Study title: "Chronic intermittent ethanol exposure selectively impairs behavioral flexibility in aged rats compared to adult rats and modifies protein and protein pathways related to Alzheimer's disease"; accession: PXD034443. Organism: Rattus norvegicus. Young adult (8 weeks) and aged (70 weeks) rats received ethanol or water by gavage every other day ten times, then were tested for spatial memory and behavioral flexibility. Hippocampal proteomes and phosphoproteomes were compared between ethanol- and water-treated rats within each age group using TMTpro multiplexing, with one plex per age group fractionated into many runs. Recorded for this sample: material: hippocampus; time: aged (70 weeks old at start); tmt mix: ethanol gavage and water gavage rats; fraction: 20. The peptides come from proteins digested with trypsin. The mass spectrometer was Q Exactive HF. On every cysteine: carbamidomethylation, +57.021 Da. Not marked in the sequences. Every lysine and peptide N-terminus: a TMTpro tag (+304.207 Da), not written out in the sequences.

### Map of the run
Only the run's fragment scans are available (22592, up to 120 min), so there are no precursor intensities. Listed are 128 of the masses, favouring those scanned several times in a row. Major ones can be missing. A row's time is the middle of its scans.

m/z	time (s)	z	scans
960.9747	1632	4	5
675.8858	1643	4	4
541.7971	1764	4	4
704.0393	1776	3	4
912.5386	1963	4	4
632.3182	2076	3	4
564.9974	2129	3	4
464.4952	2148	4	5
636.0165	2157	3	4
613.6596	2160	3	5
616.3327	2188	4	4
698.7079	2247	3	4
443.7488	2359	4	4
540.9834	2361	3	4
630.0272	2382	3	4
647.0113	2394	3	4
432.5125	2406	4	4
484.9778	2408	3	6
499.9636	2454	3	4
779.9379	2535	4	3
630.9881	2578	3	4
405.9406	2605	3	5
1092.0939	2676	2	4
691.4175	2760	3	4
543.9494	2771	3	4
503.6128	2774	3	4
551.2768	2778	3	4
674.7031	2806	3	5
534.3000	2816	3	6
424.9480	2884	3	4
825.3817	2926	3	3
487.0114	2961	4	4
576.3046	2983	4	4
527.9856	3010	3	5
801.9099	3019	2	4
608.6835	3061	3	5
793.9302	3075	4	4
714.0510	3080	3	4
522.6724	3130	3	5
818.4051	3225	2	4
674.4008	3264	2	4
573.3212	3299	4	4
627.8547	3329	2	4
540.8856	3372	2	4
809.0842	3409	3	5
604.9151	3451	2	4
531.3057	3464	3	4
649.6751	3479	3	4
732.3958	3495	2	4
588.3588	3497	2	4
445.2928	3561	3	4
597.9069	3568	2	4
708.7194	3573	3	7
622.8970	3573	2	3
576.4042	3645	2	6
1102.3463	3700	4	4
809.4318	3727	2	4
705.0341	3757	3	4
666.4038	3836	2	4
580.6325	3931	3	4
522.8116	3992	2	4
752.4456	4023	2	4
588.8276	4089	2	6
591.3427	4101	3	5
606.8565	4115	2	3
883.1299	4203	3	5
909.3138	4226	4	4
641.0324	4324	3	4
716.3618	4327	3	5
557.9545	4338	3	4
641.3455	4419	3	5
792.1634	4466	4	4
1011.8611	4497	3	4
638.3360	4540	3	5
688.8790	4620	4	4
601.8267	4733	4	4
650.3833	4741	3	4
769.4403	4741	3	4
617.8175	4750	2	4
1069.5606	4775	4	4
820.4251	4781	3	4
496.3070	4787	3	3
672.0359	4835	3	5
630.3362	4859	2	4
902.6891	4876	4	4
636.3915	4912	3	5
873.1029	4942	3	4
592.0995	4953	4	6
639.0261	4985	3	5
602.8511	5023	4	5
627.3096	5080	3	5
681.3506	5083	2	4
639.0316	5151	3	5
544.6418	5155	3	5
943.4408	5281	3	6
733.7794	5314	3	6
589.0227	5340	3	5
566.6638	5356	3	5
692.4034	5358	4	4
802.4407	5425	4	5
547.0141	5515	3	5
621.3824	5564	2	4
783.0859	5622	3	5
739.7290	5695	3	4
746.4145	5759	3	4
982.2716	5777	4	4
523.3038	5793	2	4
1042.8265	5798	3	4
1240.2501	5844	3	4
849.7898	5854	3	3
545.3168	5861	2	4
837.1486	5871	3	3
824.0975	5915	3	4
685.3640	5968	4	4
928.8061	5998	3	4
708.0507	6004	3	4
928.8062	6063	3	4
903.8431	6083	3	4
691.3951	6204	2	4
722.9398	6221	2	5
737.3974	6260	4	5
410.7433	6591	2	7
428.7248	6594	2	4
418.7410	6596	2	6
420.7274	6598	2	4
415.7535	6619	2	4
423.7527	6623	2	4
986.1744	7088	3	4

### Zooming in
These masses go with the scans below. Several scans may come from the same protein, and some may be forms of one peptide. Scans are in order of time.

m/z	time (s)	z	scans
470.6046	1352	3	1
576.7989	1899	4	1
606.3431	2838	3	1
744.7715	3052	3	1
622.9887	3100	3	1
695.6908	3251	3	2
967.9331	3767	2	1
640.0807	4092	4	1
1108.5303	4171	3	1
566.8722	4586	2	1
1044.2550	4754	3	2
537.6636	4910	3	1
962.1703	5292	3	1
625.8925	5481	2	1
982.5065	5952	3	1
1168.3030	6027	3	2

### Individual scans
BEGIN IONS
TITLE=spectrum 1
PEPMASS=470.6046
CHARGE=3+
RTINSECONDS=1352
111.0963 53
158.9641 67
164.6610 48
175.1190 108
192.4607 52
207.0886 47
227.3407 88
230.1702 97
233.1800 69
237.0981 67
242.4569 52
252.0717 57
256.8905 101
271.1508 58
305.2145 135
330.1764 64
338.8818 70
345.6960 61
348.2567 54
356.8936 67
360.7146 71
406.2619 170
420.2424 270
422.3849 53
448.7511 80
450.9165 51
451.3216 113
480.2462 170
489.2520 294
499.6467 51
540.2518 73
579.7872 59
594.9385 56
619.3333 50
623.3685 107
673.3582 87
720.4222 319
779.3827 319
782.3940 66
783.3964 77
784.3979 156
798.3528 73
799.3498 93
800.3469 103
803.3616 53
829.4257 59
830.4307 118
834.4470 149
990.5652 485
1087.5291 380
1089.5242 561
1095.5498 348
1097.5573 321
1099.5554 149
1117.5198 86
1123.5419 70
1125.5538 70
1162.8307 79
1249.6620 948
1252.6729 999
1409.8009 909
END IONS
Peptide matches:
1. DNRPGDK - strong, 85%
Marked peaks: precursor at 1409.80; y(6) at 990.57; y(4) at 720.42; b(1) at 420.24; b(6)^2 at 480.25; tag ion at 305.21; y(1) at 451.32; y(3) at 623.37; b(3)-NH3 at 673.36; y(4)^2 at 360.71; b(3)^2 at 345.70

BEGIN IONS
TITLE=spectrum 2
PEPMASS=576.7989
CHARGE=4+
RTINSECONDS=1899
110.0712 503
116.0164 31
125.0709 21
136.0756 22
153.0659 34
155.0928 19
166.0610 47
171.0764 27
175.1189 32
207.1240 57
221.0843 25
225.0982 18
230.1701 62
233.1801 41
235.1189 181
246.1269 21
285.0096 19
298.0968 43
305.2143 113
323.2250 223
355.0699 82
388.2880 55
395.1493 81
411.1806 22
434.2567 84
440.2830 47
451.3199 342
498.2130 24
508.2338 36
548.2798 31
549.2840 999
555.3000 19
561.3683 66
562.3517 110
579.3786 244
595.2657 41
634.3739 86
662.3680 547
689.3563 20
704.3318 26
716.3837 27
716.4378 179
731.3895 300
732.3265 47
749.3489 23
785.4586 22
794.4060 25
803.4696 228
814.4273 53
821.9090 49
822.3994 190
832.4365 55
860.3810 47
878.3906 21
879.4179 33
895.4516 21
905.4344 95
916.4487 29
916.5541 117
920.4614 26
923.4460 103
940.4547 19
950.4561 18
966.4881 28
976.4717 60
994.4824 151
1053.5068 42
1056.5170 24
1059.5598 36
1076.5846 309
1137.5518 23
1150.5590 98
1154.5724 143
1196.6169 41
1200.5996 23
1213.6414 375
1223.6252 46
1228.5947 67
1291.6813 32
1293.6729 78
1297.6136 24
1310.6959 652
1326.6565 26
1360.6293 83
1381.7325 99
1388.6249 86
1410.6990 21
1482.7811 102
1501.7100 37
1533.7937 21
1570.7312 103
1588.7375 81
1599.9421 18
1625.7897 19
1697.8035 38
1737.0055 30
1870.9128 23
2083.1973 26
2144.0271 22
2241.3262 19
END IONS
Peptide matches:
1. EDICTAPHCISHQK - very strong, 99%
Marked peaks: b(2) at 549.28; y(8) at 1310.70; b(3) at 662.37; imm. H at 110.07; y(7) at 1213.64; y(1) at 451.32; y(6) at 1076.58; y(2) at 579.38; y(4) at 803.47; b(4) at 822.40; internal PH at 235.12; y(3) at 716.44; b(6) at 994.48; y(5) at 916.55; tag ion at 305.21; y(2)-NH3 at 562.35; b(11)-H2O at 1570.73; b(5) at 923.45; y(10) at 1482.78; y(9) at 1381.73; b(5)-H2O at 905.43; a(3) at 634.37; b(9) at 1388.62; b(1) at 434.26; a(9) at 1360.63; b(11) at 1588.74; internal PHC at 395.15; y(8)-NH3 at 1293.67; b(8) at 1228.59; y(2)-H2O at 561.37; b(6)-H2O at 976.47; internal PH-CO at 207.12; y(11)^2 at 821.91; internal PHCISH at 732.33; internal HC at 298.10; y(7)-NH3 at 1196.62; internal PHCIS at 595.27; b(10) at 1501.71; internal PHCI at 508.23; y(6)-NH3 at 1059.56; y(11)^3 at 548.28; a(6) at 966.49; a(4) at 794.41; internal HCIS at 498.21; y(13) at 1870.91; a(8) at 1200.60; y(4)-H2O at 785.46; internal HCI at 411.18; a(5) at 895.45; y(11)-NH3 at 1625.79; internal SH at 225.10

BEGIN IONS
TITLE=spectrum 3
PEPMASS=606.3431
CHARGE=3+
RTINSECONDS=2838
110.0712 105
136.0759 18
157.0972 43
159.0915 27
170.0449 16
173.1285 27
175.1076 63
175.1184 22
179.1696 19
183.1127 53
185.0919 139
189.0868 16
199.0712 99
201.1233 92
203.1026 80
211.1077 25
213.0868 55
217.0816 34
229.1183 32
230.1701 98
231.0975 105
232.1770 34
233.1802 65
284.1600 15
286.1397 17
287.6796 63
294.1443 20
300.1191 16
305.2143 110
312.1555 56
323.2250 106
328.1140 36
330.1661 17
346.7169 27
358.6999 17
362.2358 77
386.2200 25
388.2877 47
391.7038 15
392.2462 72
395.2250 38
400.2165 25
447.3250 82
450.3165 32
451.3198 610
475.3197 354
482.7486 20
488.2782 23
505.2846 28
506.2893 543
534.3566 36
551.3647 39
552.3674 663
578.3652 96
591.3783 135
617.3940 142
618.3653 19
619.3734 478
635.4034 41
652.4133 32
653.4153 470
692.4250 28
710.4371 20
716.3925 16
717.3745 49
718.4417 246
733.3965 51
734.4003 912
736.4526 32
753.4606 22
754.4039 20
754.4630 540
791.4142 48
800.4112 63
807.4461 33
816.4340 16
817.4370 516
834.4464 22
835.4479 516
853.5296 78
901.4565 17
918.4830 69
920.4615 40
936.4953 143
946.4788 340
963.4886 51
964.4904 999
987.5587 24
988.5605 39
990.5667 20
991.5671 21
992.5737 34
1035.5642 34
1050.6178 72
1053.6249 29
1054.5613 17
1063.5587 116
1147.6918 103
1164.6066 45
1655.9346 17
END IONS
Peptide matches:
1. SNLDTEVTTTK - very strong, 99%
Marked peaks: b(6) at 964.49; b(4) at 734.40; y(2) at 552.37; y(1) at 451.32; b(2) at 506.29; y(4) at 754.46; b(5) at 835.45; b(5)-H2O at 817.44; b(3) at 619.37; y(3) at 653.42; b(6)-H2O at 946.48; a(6) at 936.50; internal TT-H2O at 185.09; a(3) at 591.38; b(7) at 1063.56; tag ion at 305.21; internal TE at 231.10; internal DT-H2O at 199.07; internal VT at 201.12; internal TT at 203.10; y(5) at 853.53; b(1) at 392.25; internal TT-CO at 175.11; internal LDT-H2O at 312.16; internal TE-H2O at 213.09; internal VT-H2O at 183.11; b(4)-NH3 at 717.37; b(8) at 1164.61; y(3)-H2O at 635.40; y(2)-H2O at 534.36; a(7) at 1035.56; internal DT at 217.08; internal LD at 229.12; y(4)-H2O at 736.45; internal VT-CO at 173.13; b(2)-H2O at 488.28; internal LDT at 330.17; internal DT-CO at 189.09; b(4)-H2O at 716.39

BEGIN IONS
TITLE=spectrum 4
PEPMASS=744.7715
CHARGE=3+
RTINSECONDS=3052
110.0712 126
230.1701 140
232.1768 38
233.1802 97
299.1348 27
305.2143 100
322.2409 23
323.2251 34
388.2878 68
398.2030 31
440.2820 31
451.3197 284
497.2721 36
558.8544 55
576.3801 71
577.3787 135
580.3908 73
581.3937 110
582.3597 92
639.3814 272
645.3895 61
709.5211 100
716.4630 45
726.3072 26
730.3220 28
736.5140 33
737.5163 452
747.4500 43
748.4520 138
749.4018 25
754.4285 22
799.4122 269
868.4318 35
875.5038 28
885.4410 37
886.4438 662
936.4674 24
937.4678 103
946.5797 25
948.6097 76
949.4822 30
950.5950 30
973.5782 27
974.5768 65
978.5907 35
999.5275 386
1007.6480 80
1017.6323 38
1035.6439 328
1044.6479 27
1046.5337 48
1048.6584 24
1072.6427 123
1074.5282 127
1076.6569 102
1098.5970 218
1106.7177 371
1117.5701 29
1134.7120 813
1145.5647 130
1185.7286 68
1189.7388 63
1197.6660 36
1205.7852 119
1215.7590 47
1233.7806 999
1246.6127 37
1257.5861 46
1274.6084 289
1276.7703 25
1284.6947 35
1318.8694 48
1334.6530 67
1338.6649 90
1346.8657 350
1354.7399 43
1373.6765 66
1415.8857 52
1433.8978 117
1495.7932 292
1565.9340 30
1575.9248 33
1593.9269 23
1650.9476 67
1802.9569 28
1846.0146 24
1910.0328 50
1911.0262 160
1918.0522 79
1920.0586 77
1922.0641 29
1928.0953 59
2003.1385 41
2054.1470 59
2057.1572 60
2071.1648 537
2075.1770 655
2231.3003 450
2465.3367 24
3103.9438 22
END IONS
Peptide matches:
1. KPNSVVISCGMK - very strong, 99%
Marked peaks: b(6) at 1233.78; b(5) at 1134.71; y(5) at 886.44; b(1) at 737.52; y(6) at 999.53; a(5) at 1106.72; b(7) at 1346.87; b(4) at 1035.64; y(11) at 1495.79; y(1) at 451.32; y(3) at 639.38; y(4) at 799.41; y(7) at 1098.60; a(6) at 1205.79; b(8) at 1433.90; a(1) at 709.52; tag ion at 305.21; y(2) at 582.36; a(4) at 1007.65; b(3) at 948.61; b(10) at 1650.95; b(5)-H2O^2 at 558.85; b(8)-H2O at 1415.89; a(7) at 1318.87; b(6)-H2O at 1215.76; b(4)-H2O at 1017.63; y(8) at 1197.67; internal PNSVV at 497.27; y(9) at 1284.69; y(5)-H2O at 868.43; b(9)-H2O at 1575.92; internal PNSV at 398.20; a(9) at 1565.93; internal PNS at 299.13; b(9) at 1593.93
Probably co-isolated: FEANGNHAEVIPEAK, charge 3, m/z 745.41; its peaks: y(4) at 748.45; b(6) at 937.47; b(7) at 1074.53; b(8) at 1145.56; b(9) at 1274.61; b(10) at 1373.68

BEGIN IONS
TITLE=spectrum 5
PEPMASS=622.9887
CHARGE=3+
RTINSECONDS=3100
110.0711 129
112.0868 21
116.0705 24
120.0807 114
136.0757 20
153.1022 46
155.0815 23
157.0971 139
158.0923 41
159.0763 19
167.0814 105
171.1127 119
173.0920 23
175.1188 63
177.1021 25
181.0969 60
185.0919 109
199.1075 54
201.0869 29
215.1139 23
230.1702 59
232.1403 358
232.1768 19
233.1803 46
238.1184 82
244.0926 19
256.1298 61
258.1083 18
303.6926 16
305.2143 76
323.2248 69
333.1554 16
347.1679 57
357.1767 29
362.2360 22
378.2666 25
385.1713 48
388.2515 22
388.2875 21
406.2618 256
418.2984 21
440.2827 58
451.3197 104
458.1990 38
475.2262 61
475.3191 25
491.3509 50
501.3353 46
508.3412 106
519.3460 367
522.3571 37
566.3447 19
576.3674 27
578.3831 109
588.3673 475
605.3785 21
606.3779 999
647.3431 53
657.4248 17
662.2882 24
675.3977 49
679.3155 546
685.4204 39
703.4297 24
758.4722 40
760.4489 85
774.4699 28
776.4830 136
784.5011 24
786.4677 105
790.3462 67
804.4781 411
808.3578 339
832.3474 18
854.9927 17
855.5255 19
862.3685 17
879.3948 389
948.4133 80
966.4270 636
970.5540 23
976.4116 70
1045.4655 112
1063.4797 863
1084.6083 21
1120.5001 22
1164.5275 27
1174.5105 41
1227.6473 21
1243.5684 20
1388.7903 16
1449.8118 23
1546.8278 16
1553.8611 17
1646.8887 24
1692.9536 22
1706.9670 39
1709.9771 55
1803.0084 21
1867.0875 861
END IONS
Peptide matches:
1. TLSPTPSAEGFQDGR - very strong, 99%
Marked peaks: b(3) at 606.38; y(10) at 1063.48; y(9) at 966.43; y(6) at 679.32; b(3)-H2O at 588.37; b(5) at 804.48; y(8) at 879.39; b(2) at 519.35; y(2) at 232.14; y(7) at 808.36; b(1) at 406.26; internal SP-CO at 157.10; a(5) at 776.48; internal PT-CO at 171.11; imm. F at 120.08; y(10)-H2O at 1045.47; a(3) at 578.38; internal SP at 185.09; internal SP-H2O at 167.08; b(5)-H2O at 786.47; y(4)^2 at 238.12; y(9)-H2O at 948.41; tag ion at 305.21; y(7)-H2O at 790.35; y(1) at 175.12; internal PSA at 256.13; y(4) at 475.23; internal PT-H2O at 181.10; y(3) at 347.17; internal PT at 199.11; a(2) at 491.35; internal PSAE at 385.17; b(2)-H2O at 501.34; y(1)-NH3 at 158.09; b(4)-H2O at 685.42; y(4)-NH3 at 458.20; internal AE at 201.09; internal TPSA at 357.18; y(11) at 1164.53; a(1) at 378.27; b(4) at 703.43; y(6)-NH3 at 662.29; b(7)-H2O at 970.55; y(2)-NH3 at 215.11; internal AE-CO at 173.09; imm. R-NH3 at 112.09; b(10)-H2O at 1227.65; y(12)-H2O at 1243.57; internal QD at 244.09; internal SA at 159.08; internal AEG at 258.11; y(8)-NH3 at 862.37; internal GFQ at 333.16

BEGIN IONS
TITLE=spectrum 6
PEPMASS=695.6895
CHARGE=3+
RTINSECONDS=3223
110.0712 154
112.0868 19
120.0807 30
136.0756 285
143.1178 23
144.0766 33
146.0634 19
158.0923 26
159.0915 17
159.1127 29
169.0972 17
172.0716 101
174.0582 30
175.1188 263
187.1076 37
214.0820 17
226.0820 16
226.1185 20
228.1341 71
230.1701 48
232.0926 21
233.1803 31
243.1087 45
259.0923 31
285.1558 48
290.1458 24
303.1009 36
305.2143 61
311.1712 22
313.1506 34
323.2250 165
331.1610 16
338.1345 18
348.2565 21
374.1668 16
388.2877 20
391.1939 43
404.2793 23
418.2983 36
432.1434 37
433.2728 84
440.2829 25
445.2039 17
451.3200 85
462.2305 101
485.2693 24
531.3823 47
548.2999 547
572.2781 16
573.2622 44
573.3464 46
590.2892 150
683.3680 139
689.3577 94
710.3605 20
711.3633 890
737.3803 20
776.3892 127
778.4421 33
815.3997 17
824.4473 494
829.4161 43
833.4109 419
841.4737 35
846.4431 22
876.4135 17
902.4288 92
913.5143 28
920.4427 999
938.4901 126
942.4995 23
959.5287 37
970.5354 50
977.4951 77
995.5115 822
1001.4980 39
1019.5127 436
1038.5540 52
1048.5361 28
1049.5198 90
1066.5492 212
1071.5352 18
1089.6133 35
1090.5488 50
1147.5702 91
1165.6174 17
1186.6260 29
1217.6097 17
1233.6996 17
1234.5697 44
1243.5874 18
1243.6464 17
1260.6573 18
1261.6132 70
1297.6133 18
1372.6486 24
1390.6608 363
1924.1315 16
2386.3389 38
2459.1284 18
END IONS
Peptide matches:
1. QDYLNGAVSGSVQATDR - very strong, 99%
Marked peaks: y(9) at 920.44; b(3) at 711.36; b(6) at 995.51; b(2) at 548.30; b(4) at 824.45; y(10) at 1019.51; y(8) at 833.41; imm. Y at 136.08; y(1) at 175.12; b(7) at 1066.55; y(5) at 590.29; a(3) at 683.37; y(7) at 776.39; b(5) at 938.49; internal NG at 172.07; y(4) at 462.23; y(6) at 689.36; y(9)-H2O at 902.43; y(12) at 1147.57; b(7)-NH3 at 1049.52; b(1) at 433.27; b(6)-H2O at 977.50; internal LN at 228.13; y(13) at 1261.61; tag ion at 305.21; a(7) at 1038.55; y(11) at 1090.55; internal LNG at 285.16; internal NGA at 243.11; y(5)-NH3 at 573.26; y(3) at 391.19; y(10)-H2O at 1001.50; internal VS at 187.11; internal NG-CO at 144.08; internal VS-CO at 159.11; b(7)-H2O at 1048.54; y(1)-NH3 at 158.09; y(2) at 290.15; internal SGS at 232.09; imm. R-NH3 at 112.09; internal VS-H2O at 169.10; y(4)-NH3 at 445.20; b(8) at 1165.62; internal SGS-H2O at 214.08; y(8)-H2O at 815.40; internal VSGS at 331.16; y(3)-NH3 at 374.17; y(5)-H2O at 572.28

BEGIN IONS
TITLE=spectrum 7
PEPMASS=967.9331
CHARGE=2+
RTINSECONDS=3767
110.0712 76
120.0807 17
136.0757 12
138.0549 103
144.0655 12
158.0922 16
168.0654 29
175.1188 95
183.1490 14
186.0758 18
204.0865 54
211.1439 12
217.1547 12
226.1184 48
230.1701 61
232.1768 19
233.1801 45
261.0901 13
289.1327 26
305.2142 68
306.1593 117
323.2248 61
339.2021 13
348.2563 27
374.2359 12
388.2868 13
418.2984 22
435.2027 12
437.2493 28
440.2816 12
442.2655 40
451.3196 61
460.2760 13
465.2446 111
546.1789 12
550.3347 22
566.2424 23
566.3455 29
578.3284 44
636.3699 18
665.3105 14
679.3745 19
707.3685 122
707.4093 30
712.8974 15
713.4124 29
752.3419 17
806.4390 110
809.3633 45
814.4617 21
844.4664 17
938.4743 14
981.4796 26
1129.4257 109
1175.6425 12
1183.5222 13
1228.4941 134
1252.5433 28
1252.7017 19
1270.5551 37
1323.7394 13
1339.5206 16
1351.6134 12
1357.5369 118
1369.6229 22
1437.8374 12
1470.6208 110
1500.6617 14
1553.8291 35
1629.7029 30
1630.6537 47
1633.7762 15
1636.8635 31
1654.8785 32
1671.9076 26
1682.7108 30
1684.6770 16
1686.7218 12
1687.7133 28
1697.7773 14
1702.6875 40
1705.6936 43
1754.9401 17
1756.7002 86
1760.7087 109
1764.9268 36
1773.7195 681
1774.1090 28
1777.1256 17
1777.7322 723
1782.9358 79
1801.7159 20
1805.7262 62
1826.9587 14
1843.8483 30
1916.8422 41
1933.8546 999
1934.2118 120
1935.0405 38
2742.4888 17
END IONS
Peptide matches:
1. CIEVCCGSVMEMR - very strong, 99%
Marked peaks: y(10) at 1228.49; b(3) at 707.37; y(11) at 1357.54; y(2) at 306.16; b(1) at 465.24; y(12) at 1470.62; b(4) at 806.44; y(9) at 1129.43; y(1) at 175.12; tag ion at 305.21; y(7) at 809.36; b(2) at 578.33; b(8) at 1270.56; b(11) at 1629.70; b(8)-H2O at 1252.54; a(1) at 437.25; y(2)-NH3 at 289.13; y(4) at 566.24; b(9) at 1369.62; a(2) at 550.33; a(3) at 679.37; y(6) at 752.34; y(1)-NH3 at 158.09; y(11)-H2O at 1339.52; y(5) at 665.31; b(10) at 1500.66; b(7) at 1183.52; b(9)-H2O at 1351.61; y(3) at 435.20

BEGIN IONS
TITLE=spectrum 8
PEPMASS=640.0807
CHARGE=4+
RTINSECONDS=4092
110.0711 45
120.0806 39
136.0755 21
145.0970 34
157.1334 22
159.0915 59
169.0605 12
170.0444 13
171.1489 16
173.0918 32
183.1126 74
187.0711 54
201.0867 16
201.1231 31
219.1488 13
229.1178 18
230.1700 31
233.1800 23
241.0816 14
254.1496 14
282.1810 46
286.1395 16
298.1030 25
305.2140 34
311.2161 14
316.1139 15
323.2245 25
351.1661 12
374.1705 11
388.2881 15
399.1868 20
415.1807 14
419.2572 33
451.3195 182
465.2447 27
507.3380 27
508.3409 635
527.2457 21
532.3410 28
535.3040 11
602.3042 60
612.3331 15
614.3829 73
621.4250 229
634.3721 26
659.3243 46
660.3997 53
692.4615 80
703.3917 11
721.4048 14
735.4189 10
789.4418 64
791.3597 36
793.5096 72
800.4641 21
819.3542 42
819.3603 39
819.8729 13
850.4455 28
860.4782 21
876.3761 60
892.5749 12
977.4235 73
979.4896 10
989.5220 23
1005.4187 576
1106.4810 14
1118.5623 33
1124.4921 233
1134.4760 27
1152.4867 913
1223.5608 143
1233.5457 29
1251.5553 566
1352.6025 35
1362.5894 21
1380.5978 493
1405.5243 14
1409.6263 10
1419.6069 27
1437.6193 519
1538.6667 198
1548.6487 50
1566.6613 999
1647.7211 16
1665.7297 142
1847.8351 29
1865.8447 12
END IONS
Peptide matches:
1. CHGCGEFVEGEVVTALGK - very strong, 99%
Marked peaks: b(11) at 1566.66; b(7) at 1152.49; y(2) at 508.34; b(6) at 1005.42; b(8) at 1251.56; b(10) at 1437.62; b(9) at 1380.60; a(7) at 1124.49; y(3) at 621.43; a(11) at 1538.67; y(1) at 451.32; a(8) at 1223.56; b(12) at 1665.73; y(4) at 692.46; internal VT-H2O at 183.11; a(6) at 977.42; y(5) at 793.51; b(2) at 602.30; b(5) at 876.38; internal GE at 187.07; b(11)-H2O at 1548.65; b(3) at 659.32; imm. H at 110.07; b(4) at 819.35; imm. F at 120.08; a(4) at 791.36; a(9) at 1352.60; tag ion at 305.21; internal TA-CO at 145.10; internal TA at 173.09; internal VT at 201.12; b(14)-H2O at 1847.84; b(8)-H2O at 1233.55; b(7)-H2O at 1134.48; b(1) at 465.24; b(10)-H2O at 1419.61; internal EGE-H2O at 298.10; b(9)-H2O at 1362.59; internal VE at 229.12; internal VEG at 286.14; b(12)-H2O at 1647.72; internal EGE at 316.11; y(3)^2 at 311.22; internal VEGE at 415.18; y(6) at 892.57; b(14) at 1865.84; internal GE-H2O at 169.06; a(10) at 1409.63

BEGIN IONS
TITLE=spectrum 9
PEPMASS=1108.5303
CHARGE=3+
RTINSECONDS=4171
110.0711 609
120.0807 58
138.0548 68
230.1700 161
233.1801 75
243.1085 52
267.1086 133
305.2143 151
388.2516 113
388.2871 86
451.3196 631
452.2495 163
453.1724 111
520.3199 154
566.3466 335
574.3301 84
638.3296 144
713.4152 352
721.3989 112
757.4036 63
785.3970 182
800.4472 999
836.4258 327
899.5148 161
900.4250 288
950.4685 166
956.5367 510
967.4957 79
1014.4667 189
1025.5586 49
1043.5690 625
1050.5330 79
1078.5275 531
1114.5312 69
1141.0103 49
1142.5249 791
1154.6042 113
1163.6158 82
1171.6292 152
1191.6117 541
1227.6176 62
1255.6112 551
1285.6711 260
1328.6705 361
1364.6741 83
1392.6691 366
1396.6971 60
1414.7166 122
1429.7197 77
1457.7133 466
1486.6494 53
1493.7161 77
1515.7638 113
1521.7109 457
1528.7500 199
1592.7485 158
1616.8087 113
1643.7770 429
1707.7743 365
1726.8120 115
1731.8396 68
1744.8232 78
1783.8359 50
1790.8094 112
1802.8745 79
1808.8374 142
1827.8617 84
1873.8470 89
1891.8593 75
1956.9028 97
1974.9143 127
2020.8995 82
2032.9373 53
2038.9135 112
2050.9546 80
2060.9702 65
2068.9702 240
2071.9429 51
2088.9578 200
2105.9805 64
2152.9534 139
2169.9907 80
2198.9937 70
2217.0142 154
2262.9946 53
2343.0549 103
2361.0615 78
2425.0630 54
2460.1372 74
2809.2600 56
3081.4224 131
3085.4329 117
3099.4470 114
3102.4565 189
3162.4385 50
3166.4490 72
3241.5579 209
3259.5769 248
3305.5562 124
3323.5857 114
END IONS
Peptide matches:
1. M[+15.9949]WFDNQIHEADTTENQSGVSFDK - strong, 95%
Marked peaks: y(4) at 800.45; b(6) at 1142.52; y(1) at 451.32; y(7) at 1043.57; imm. H at 110.07; b(7) at 1255.61; b(7)-CH4SO at 1191.61; b(6)-CH4SO at 1078.53; y(6) at 956.54; b(9)-CH4SO at 1457.71; b(9) at 1521.71; b(11)-CH4SO at 1643.78; b(8) at 1392.67; b(11) at 1707.77; b(8)-CH4SO at 1328.67; y(3) at 713.42; y(2) at 566.35; b(4)-CH4SO at 836.43; b(4) at 900.43; y(9) at 1285.67; y(16) at 2068.97; b(15)-CH4SO at 2088.96; b(10)-CH4SO at 1528.75; b(5) at 1014.47; b(3) at 785.40; b(5)-CH4SO at 950.47; b(1) at 452.25; y(5) at 899.51; b(10) at 1592.75; b(16)-CH4SO at 2217.01; y(8) at 1171.63; tag ion at 305.21; b(2) at 638.33; b(12) at 1808.84; b(15) at 2152.95; internal HE at 267.11; b(14)-CH4SO at 1974.91; y(10) at 1414.72; precursor at 3323.59; y(12) at 1616.81; y(11) at 1515.76; y(8)-NH3 at 1154.60; b(14) at 2038.91; b(12)-H2O at 1790.81; b(3)-CH4SO at 721.40; internal HEAD at 453.17; b(2)-CH4SO at 574.33; a(8) at 1364.67; b(14)-H2O at 2020.90; y(16)-H2O at 2050.95; y(14) at 1802.87; b(12)-CH4SO at 1744.82; b(18)-CH4SO at 2361.06; a(9) at 1493.72; b(13)-H2O at 1891.86; b(19)-CH4SO at 2460.14; a(6) at 1114.53; y(13) at 1731.84; a(3) at 757.40; a(7) at 1227.62; y(10)-H2O at 1396.70; imm. F at 120.08; b(22)-CH4SO at 2809.26; b(18) at 2425.06; b(16)-H2O at 2262.99; internal NQ at 243.11; b(16)^2 at 1141.01; y(7)-H2O at 1025.56

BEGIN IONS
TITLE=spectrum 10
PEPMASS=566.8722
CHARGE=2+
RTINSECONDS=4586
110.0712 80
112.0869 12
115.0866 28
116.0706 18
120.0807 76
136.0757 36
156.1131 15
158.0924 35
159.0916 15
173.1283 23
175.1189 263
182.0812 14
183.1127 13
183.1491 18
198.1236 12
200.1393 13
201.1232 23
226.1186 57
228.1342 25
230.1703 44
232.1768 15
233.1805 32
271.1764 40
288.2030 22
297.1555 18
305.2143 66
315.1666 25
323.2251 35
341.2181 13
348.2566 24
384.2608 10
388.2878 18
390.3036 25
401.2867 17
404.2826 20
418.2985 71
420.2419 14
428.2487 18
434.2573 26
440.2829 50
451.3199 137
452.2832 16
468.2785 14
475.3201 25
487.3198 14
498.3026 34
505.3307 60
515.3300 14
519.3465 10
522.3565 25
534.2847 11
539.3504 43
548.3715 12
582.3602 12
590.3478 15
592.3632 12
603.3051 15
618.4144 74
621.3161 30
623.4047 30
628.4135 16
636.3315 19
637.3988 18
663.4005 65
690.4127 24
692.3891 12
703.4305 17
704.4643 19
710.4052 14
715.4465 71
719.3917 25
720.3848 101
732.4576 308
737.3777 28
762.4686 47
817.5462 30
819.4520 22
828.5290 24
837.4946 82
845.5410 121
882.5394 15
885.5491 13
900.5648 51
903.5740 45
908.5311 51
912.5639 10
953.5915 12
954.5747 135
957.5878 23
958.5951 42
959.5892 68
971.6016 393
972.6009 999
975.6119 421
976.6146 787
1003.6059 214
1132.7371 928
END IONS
Peptide matches:
1. LSLNILR - very strong, 99%
Marked peaks: precursor at 1132.74; b(4) at 732.46; y(1) at 175.12; b(5) at 845.54; b(3) at 618.41; y(6) at 715.45; b(1) at 418.30; tag ion at 305.21; b(2) at 505.33; y(2)-NH3 at 271.18; y(1)-NH3 at 158.09; y(4)-NH3 at 498.30; a(5) at 817.55; a(1) at 390.30; y(2) at 288.20; a(4) at 704.46; y(3) at 401.29; y(5) at 628.41; b(2)-H2O at 487.32; y(4) at 515.33; imm. R-NH3 at 112.09; y(3)-NH3 at 384.26

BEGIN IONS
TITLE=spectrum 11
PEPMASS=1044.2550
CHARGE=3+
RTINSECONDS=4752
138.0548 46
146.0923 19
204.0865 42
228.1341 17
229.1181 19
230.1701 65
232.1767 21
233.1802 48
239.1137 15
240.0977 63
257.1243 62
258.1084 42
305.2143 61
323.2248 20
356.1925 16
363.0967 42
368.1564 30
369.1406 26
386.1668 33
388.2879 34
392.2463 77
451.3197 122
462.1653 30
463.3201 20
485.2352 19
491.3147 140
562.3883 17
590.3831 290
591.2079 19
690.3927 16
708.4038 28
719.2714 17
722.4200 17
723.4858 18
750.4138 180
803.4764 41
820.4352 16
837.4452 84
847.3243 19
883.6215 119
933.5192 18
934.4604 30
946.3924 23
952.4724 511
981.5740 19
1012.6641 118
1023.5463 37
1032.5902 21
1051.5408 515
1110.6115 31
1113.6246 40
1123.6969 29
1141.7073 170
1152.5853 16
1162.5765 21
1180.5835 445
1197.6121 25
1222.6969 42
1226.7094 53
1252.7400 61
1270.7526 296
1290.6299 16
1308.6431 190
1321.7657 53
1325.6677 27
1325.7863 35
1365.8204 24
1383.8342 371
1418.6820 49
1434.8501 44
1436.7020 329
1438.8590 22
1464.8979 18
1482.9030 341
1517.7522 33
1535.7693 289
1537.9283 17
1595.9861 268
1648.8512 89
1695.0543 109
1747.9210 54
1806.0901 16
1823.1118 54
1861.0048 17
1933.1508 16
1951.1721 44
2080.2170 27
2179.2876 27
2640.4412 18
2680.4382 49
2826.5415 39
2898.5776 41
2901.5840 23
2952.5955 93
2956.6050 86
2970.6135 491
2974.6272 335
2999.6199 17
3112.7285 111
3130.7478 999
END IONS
Peptide matches:
1. SVVCSDVEQQVIVIEEEKK - very strong, 99%
Marked peaks: precursor at 3130.75; b(7) at 1051.54; b(6) at 952.47; b(8) at 1180.58; y(6) at 1383.83; y(7) at 1482.90; b(10) at 1436.70; y(5) at 1270.75; b(3) at 590.38; b(11) at 1535.77; y(8) at 1595.99; b(9) at 1308.64; b(4) at 750.41; y(4) at 1141.71; b(2) at 491.31; y(1) at 451.32; y(2) at 883.62; y(3) at 1012.66; y(9) at 1695.05; b(12) at 1648.85; b(5) at 837.45; b(1) at 392.25; internal EQ-H2O at 240.10; internal QQ at 257.12; y(5)-H2O at 1252.74; tag ion at 305.21; b(13) at 1747.92; y(10) at 1823.11; b(18) at 2680.44; b(10)-H2O at 1418.68; y(11) at 1951.17; internal EQ at 258.11; internal CSD at 363.10; a(7) at 1023.55; internal EQQ at 386.17; b(11)-H2O at 1517.75; b(6)-H2O at 934.46; internal VCSD at 462.17; internal EQQ-H2O at 368.16; y(4)-H2O at 1123.70; y(13) at 2179.29; y(12) at 2080.22; y(6)-H2O at 1365.82; b(8)-H2O at 1162.58; a(2) at 463.32; internal VE at 229.12; internal VEQQ at 485.24; y(17) at 2640.44; y(7)-H2O at 1464.90; internal QV at 228.13; a(3) at 562.39; a(4) at 722.42; b(14) at 1861.00; b(9)-H2O at 1290.63; internal EEEK at 820.44; internal QQV at 356.19; y(11)-H2O at 1933.15; a(8) at 1152.59; y(10)-NH3 at 1806.09

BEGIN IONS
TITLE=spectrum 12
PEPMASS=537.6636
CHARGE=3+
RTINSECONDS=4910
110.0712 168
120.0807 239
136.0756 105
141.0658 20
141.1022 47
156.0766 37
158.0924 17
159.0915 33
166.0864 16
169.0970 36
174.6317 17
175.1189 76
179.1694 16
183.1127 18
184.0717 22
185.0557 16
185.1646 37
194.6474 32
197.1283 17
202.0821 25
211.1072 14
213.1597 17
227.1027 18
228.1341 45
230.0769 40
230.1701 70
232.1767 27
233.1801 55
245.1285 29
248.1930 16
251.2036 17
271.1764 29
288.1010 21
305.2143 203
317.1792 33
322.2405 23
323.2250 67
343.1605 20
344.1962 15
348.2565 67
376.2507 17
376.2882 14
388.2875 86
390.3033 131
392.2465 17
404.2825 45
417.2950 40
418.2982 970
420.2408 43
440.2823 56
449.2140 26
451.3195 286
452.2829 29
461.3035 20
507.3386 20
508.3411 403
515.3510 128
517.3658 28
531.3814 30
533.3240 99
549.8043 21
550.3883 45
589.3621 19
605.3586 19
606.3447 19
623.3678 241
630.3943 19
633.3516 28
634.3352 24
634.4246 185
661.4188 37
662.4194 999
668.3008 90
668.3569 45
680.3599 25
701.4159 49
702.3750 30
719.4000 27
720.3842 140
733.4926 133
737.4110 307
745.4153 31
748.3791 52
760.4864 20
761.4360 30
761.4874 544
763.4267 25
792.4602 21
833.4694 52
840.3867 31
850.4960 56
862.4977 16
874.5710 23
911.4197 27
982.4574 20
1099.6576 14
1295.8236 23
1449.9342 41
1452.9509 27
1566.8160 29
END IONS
Peptide matches:
1. LPFVINDGK - very strong, 99%
Marked peaks: b(3) at 662.42; b(1) at 418.30; b(4) at 761.49; y(2) at 508.34; y(4) at 737.41; y(1) at 451.32; y(3) at 623.37; imm. F at 120.08; tag ion at 305.21; a(3) at 634.42; y(4)-NH3 at 720.38; a(4) at 733.49; a(1) at 390.30; b(2) at 515.35; y(5) at 850.50; y(5)-NH3 at 833.47; internal IN at 228.13; internal ND at 230.08; internal VI-CO at 185.16; internal PF at 245.13; y(4)-H2O at 719.40; internal ND-CO at 202.08; b(5) at 874.57; internal IND at 343.16; y(3)-H2O at 605.36; y(3)-NH3 at 606.34; internal VI at 213.16; internal PFV at 344.20

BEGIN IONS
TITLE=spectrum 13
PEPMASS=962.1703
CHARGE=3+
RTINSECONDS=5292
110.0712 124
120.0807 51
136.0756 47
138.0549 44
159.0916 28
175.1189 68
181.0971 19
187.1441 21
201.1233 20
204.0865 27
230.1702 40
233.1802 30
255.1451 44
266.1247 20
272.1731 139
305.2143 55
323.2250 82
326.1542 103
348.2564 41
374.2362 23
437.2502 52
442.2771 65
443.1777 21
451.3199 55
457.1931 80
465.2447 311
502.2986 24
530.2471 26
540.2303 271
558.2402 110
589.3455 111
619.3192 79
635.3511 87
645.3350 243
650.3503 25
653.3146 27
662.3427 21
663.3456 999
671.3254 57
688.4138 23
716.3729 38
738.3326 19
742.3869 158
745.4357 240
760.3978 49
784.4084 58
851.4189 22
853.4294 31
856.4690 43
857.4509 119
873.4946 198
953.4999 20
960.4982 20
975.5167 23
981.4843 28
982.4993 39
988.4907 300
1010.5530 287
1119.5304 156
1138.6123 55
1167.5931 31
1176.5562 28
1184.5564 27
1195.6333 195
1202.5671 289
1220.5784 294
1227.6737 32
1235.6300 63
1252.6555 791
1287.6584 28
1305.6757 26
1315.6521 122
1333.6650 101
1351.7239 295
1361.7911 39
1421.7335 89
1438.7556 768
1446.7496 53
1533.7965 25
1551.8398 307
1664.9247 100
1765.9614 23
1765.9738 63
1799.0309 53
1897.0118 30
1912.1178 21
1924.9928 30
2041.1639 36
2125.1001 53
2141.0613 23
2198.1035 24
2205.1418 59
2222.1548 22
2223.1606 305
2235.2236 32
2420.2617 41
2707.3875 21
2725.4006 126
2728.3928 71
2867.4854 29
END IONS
Peptide matches:
1. CPTPPMMTLISVGGQHQGVFGLPR - very strong, 99%
Marked peaks: b(3) at 663.35; y(12) at 1252.66; y(14) at 1438.76; b(1) at 465.24; y(15) at 1551.84; b(6) at 988.49; y(13) at 1351.72; b(8) at 1220.58; b(8)-H2O at 1202.57; y(9) at 1010.55; b(3)-H2O at 645.34; y(7) at 745.44; y(8) at 873.49; y(11) at 1195.63; b(4)-H2O at 742.39; b(7) at 1119.53; y(2) at 272.17; imm. H at 110.07; b(9)-H2O at 1315.65; b(5) at 857.45; y(5) at 589.35; internal PPMMT at 558.24; internal PPM at 326.15; b(9) at 1333.67; y(16) at 1664.92; y(14)-NH3 at 1421.73; a(3) at 635.35; internal PPMM at 457.19; y(1) at 175.12; y(4) at 442.28; y(17) at 1765.97; y(12)-NH3 at 1235.63; y(21)-NH3 at 2205.14; internal PPMMTL at 671.33; y(10) at 1138.61; tag ion at 305.21; b(10) at 1446.75; y(20) at 2125.10; y(8)^2 at 437.25; imm. F at 120.08; b(4) at 760.40; y(2)-NH3 at 255.15; y(8)-NH3 at 856.47; y(23) at 2420.26; y(18) at 1897.01; a(9) at 1305.68; y(6) at 688.41; y(21) at 2222.15; a(6) at 960.50; internal IS at 201.12; internal QH at 266.12

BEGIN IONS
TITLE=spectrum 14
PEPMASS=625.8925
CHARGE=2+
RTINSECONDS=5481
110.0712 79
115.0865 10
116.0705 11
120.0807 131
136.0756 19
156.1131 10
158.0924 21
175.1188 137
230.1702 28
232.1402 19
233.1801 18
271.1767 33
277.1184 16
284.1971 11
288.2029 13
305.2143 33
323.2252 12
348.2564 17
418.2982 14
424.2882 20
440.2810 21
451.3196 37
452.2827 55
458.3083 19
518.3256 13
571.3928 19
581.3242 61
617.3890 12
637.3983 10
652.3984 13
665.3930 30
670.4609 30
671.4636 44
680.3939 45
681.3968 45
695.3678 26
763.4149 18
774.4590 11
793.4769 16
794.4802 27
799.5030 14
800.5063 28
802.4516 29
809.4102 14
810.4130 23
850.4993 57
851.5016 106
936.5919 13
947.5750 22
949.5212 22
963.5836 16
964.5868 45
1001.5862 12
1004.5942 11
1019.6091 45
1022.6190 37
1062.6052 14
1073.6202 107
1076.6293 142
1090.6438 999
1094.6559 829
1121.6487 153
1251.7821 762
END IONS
Peptide matches:
1. FEVLGLLR - very strong, 99%
Marked peaks: y(1) at 175.12; imm. F at 120.08; b(2) at 581.32; b(5) at 850.50; b(1) at 452.28; b(3) at 680.39; tag ion at 305.21; y(2)-NH3 at 271.18; y(6) at 670.46; y(1)-NH3 at 158.09; a(1) at 424.29; y(5) at 571.39; y(4) at 458.31; b(6) at 963.58; b(4) at 793.48; y(7) at 799.50; y(2) at 288.20; a(3) at 652.40

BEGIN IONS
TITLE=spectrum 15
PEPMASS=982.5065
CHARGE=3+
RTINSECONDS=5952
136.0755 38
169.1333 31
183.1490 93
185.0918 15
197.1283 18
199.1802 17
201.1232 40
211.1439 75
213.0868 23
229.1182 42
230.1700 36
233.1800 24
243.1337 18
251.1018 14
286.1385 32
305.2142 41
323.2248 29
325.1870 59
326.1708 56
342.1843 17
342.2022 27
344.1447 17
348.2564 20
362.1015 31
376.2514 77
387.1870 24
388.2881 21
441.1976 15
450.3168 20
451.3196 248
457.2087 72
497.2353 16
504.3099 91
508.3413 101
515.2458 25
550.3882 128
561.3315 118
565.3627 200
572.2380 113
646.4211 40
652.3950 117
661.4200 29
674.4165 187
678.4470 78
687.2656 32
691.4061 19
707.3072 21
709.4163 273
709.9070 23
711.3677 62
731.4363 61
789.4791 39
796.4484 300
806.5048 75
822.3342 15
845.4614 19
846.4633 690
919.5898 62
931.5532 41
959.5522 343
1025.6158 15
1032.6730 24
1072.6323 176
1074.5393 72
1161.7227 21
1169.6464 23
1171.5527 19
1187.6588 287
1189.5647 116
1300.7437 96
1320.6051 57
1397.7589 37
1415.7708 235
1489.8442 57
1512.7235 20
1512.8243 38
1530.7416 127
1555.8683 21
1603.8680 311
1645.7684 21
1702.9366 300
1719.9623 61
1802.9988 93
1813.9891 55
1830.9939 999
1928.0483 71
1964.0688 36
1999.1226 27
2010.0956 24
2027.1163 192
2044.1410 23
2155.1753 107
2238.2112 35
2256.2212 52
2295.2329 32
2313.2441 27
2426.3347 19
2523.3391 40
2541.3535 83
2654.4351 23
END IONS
Peptide matches:
1. AQGLGDIIDIDPLMDDYSGSGGK - very strong, 99%
Marked peaks: b(6) at 846.46; b(7) at 959.55; y(6) at 796.45; b(9) at 1187.66; y(5) at 709.42; y(1) at 451.32; b(11) at 1415.77; y(3) at 565.36; b(4) at 674.42; b(8) at 1072.63; y(12) at 1530.74; b(3) at 561.33; y(4) at 652.40; y(9) at 1189.56; internal PLMDD at 572.24; y(2) at 508.34; b(10) at 1300.74; internal PL-CO at 183.15; b(2) at 504.31; b(1) at 376.25; internal PL at 211.14; y(8) at 1074.54; internal DPLM at 457.21; b(5) at 731.44; y(10) at 1320.61; internal IDP at 326.17; internal DI at 229.12; a(7) at 931.55; tag ion at 305.21; a(4) at 646.42; internal DI-CO at 201.12; imm. Y at 136.08; b(12) at 1512.82; b(11)-H2O at 1397.76; internal LGD at 286.14; internal MDD at 362.10; internal DII at 342.20; b(9)-H2O at 1169.65; internal DP at 213.09; y(13) at 1645.77; y(12)-H2O at 1512.72; a(1) at 348.26; y(9)-H2O at 1171.55; y(5)-H2O at 691.41; internal PLM at 342.18; internal DID at 344.14; internal DP-CO at 185.09; internal DIDP at 441.20; internal YS at 251.10

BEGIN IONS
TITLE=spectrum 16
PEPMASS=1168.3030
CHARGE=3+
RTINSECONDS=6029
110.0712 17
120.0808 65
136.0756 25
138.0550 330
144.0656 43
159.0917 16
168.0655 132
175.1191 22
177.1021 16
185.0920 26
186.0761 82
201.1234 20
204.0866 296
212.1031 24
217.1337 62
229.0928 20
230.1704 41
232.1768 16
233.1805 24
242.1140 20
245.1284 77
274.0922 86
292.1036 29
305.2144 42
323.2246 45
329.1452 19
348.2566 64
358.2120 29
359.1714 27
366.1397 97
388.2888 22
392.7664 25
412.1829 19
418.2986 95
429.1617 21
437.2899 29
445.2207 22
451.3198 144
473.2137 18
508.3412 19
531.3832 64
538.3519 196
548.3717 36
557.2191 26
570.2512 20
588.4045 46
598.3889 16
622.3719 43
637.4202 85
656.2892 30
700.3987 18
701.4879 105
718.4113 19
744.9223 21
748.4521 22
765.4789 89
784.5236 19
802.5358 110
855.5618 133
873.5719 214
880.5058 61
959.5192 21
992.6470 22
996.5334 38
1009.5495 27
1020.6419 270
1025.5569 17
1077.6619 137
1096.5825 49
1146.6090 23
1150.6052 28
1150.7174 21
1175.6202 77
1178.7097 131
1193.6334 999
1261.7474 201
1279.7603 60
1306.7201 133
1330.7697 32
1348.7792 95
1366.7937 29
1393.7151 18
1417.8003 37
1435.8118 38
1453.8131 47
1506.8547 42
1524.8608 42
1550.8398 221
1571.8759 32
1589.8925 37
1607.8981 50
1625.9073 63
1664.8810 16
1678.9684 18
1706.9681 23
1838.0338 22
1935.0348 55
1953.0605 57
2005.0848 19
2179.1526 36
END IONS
Peptide matches:
1. LLGLTAFGTTSSATVNNPFLPSEDQVSK - very strong, 99%
Marked peaks: y(8) at 1193.63; b(7) at 1020.64; y(11) at 1550.84; b(6) at 873.57; b(10)-H2O at 1261.75; y(2) at 538.35; y(1) at 451.32; b(8) at 1077.66; b(6)-H2O at 855.56; y(9) at 1306.72; b(9) at 1178.71; b(5) at 802.54; b(4) at 701.49; b(11)-H2O at 1348.78; b(1) at 418.30; y(4) at 765.48; y(3) at 637.42; y(8)-H2O at 1175.62; internal PF at 245.13; imm. F at 120.08; b(2) at 531.38; b(14) at 1625.91; internal PF-CO at 217.13; y(5) at 880.51; b(10) at 1279.76; b(17) at 1953.06; b(17)-H2O at 1935.03; b(14)-H2O at 1607.90; y(7) at 1096.58; b(12) at 1453.81; b(3) at 588.40; tag ion at 305.21; b(13) at 1524.86; b(13)-H2O at 1506.85; b(12)-H2O at 1435.81; internal PSEDQV at 656.29; b(11) at 1366.79; internal PFL at 358.21; y(6) at 1009.55; internal NPF at 359.17; internal PSEDQ at 557.22; internal PS at 185.09; internal NP at 212.10; b(15)-H2O at 1706.97; a(7) at 992.65; y(4)-NH3 at 748.45; a(9) at 1150.72; internal PSED at 429.16; internal TV at 201.12; internal NN at 229.09; b(5)-H2O at 784.52; internal NNPF at 473.21; y(12) at 1664.88

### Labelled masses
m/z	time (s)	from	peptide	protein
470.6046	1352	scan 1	DNRPGDK	Nptx1
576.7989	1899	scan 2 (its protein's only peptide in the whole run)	EDICTAPHCISHQK	Usp54 (rests on one peptide)
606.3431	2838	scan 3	SNLDTEVTTTK	Birc6
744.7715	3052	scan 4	KPNSVVISCGMK	Drg2
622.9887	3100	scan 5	TLSPTPSAEGFQDGR	Ablim1
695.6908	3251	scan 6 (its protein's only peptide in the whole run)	QDYLNGAVSGSVQATDR	Ube2q1 (rests on one peptide)
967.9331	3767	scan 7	CIEVCCGSVMEMR	Atp1a1
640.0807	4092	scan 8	CHGCGEFVEGEVVTALGK	Ablim1
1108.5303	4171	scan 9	M[+15.9949]WFDNQIHEADTTENQSGVSFDK	Atp1a1
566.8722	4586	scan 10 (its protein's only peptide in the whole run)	LSLNILR	Otud7a (rests on one peptide)
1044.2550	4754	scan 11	SVVCSDVEQQVIVIEEEKK	Ddx46
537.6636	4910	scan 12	LPFVINDGK	Nptx1
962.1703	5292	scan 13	CPTPPMMTLISVGGQHQGVFGLPR	Ppt1
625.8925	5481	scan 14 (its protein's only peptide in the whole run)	FEVLGLLR	Trpc4 (rests on one peptide)
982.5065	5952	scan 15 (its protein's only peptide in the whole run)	AQGLGDIIDIDPLMDDYSGSGGK	Kif1b (rests on one peptide)
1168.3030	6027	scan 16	LLGLTAFGTTSSATVNNPFLPSEDQVSK	Birc6

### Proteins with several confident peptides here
- Scans 1 and 12: 2 peptides of Neuronal pentraxin-1 (Nptx1, P47971). These scans cover residues 221-227 and 303-311 of its 432 residues.
- Scans 3 and 16: 2 peptides of Dual E2 ubiquitin-conjugating enzyme/E3 ubiquitin-protein ligase BIRC6 (Birc6, A0A0G2JZ53). These scans cover residues 2391-2401 and 3388-3415 of its 4949 residues.
- Scans 5 and 8: 2 peptides of Actin-binding LIM protein 1 (Ablim1, A0A8I5Y6A1). These scans cover residues 185-202 and 500-514 of its 889 residues.
- Scans 7 and 9: 2 peptides of Sodium/potassium-transporting ATPase subunit alpha-1 (Atp1a1, P06685). These scans cover residues 391-413 and 459-471 of its 1023 residues.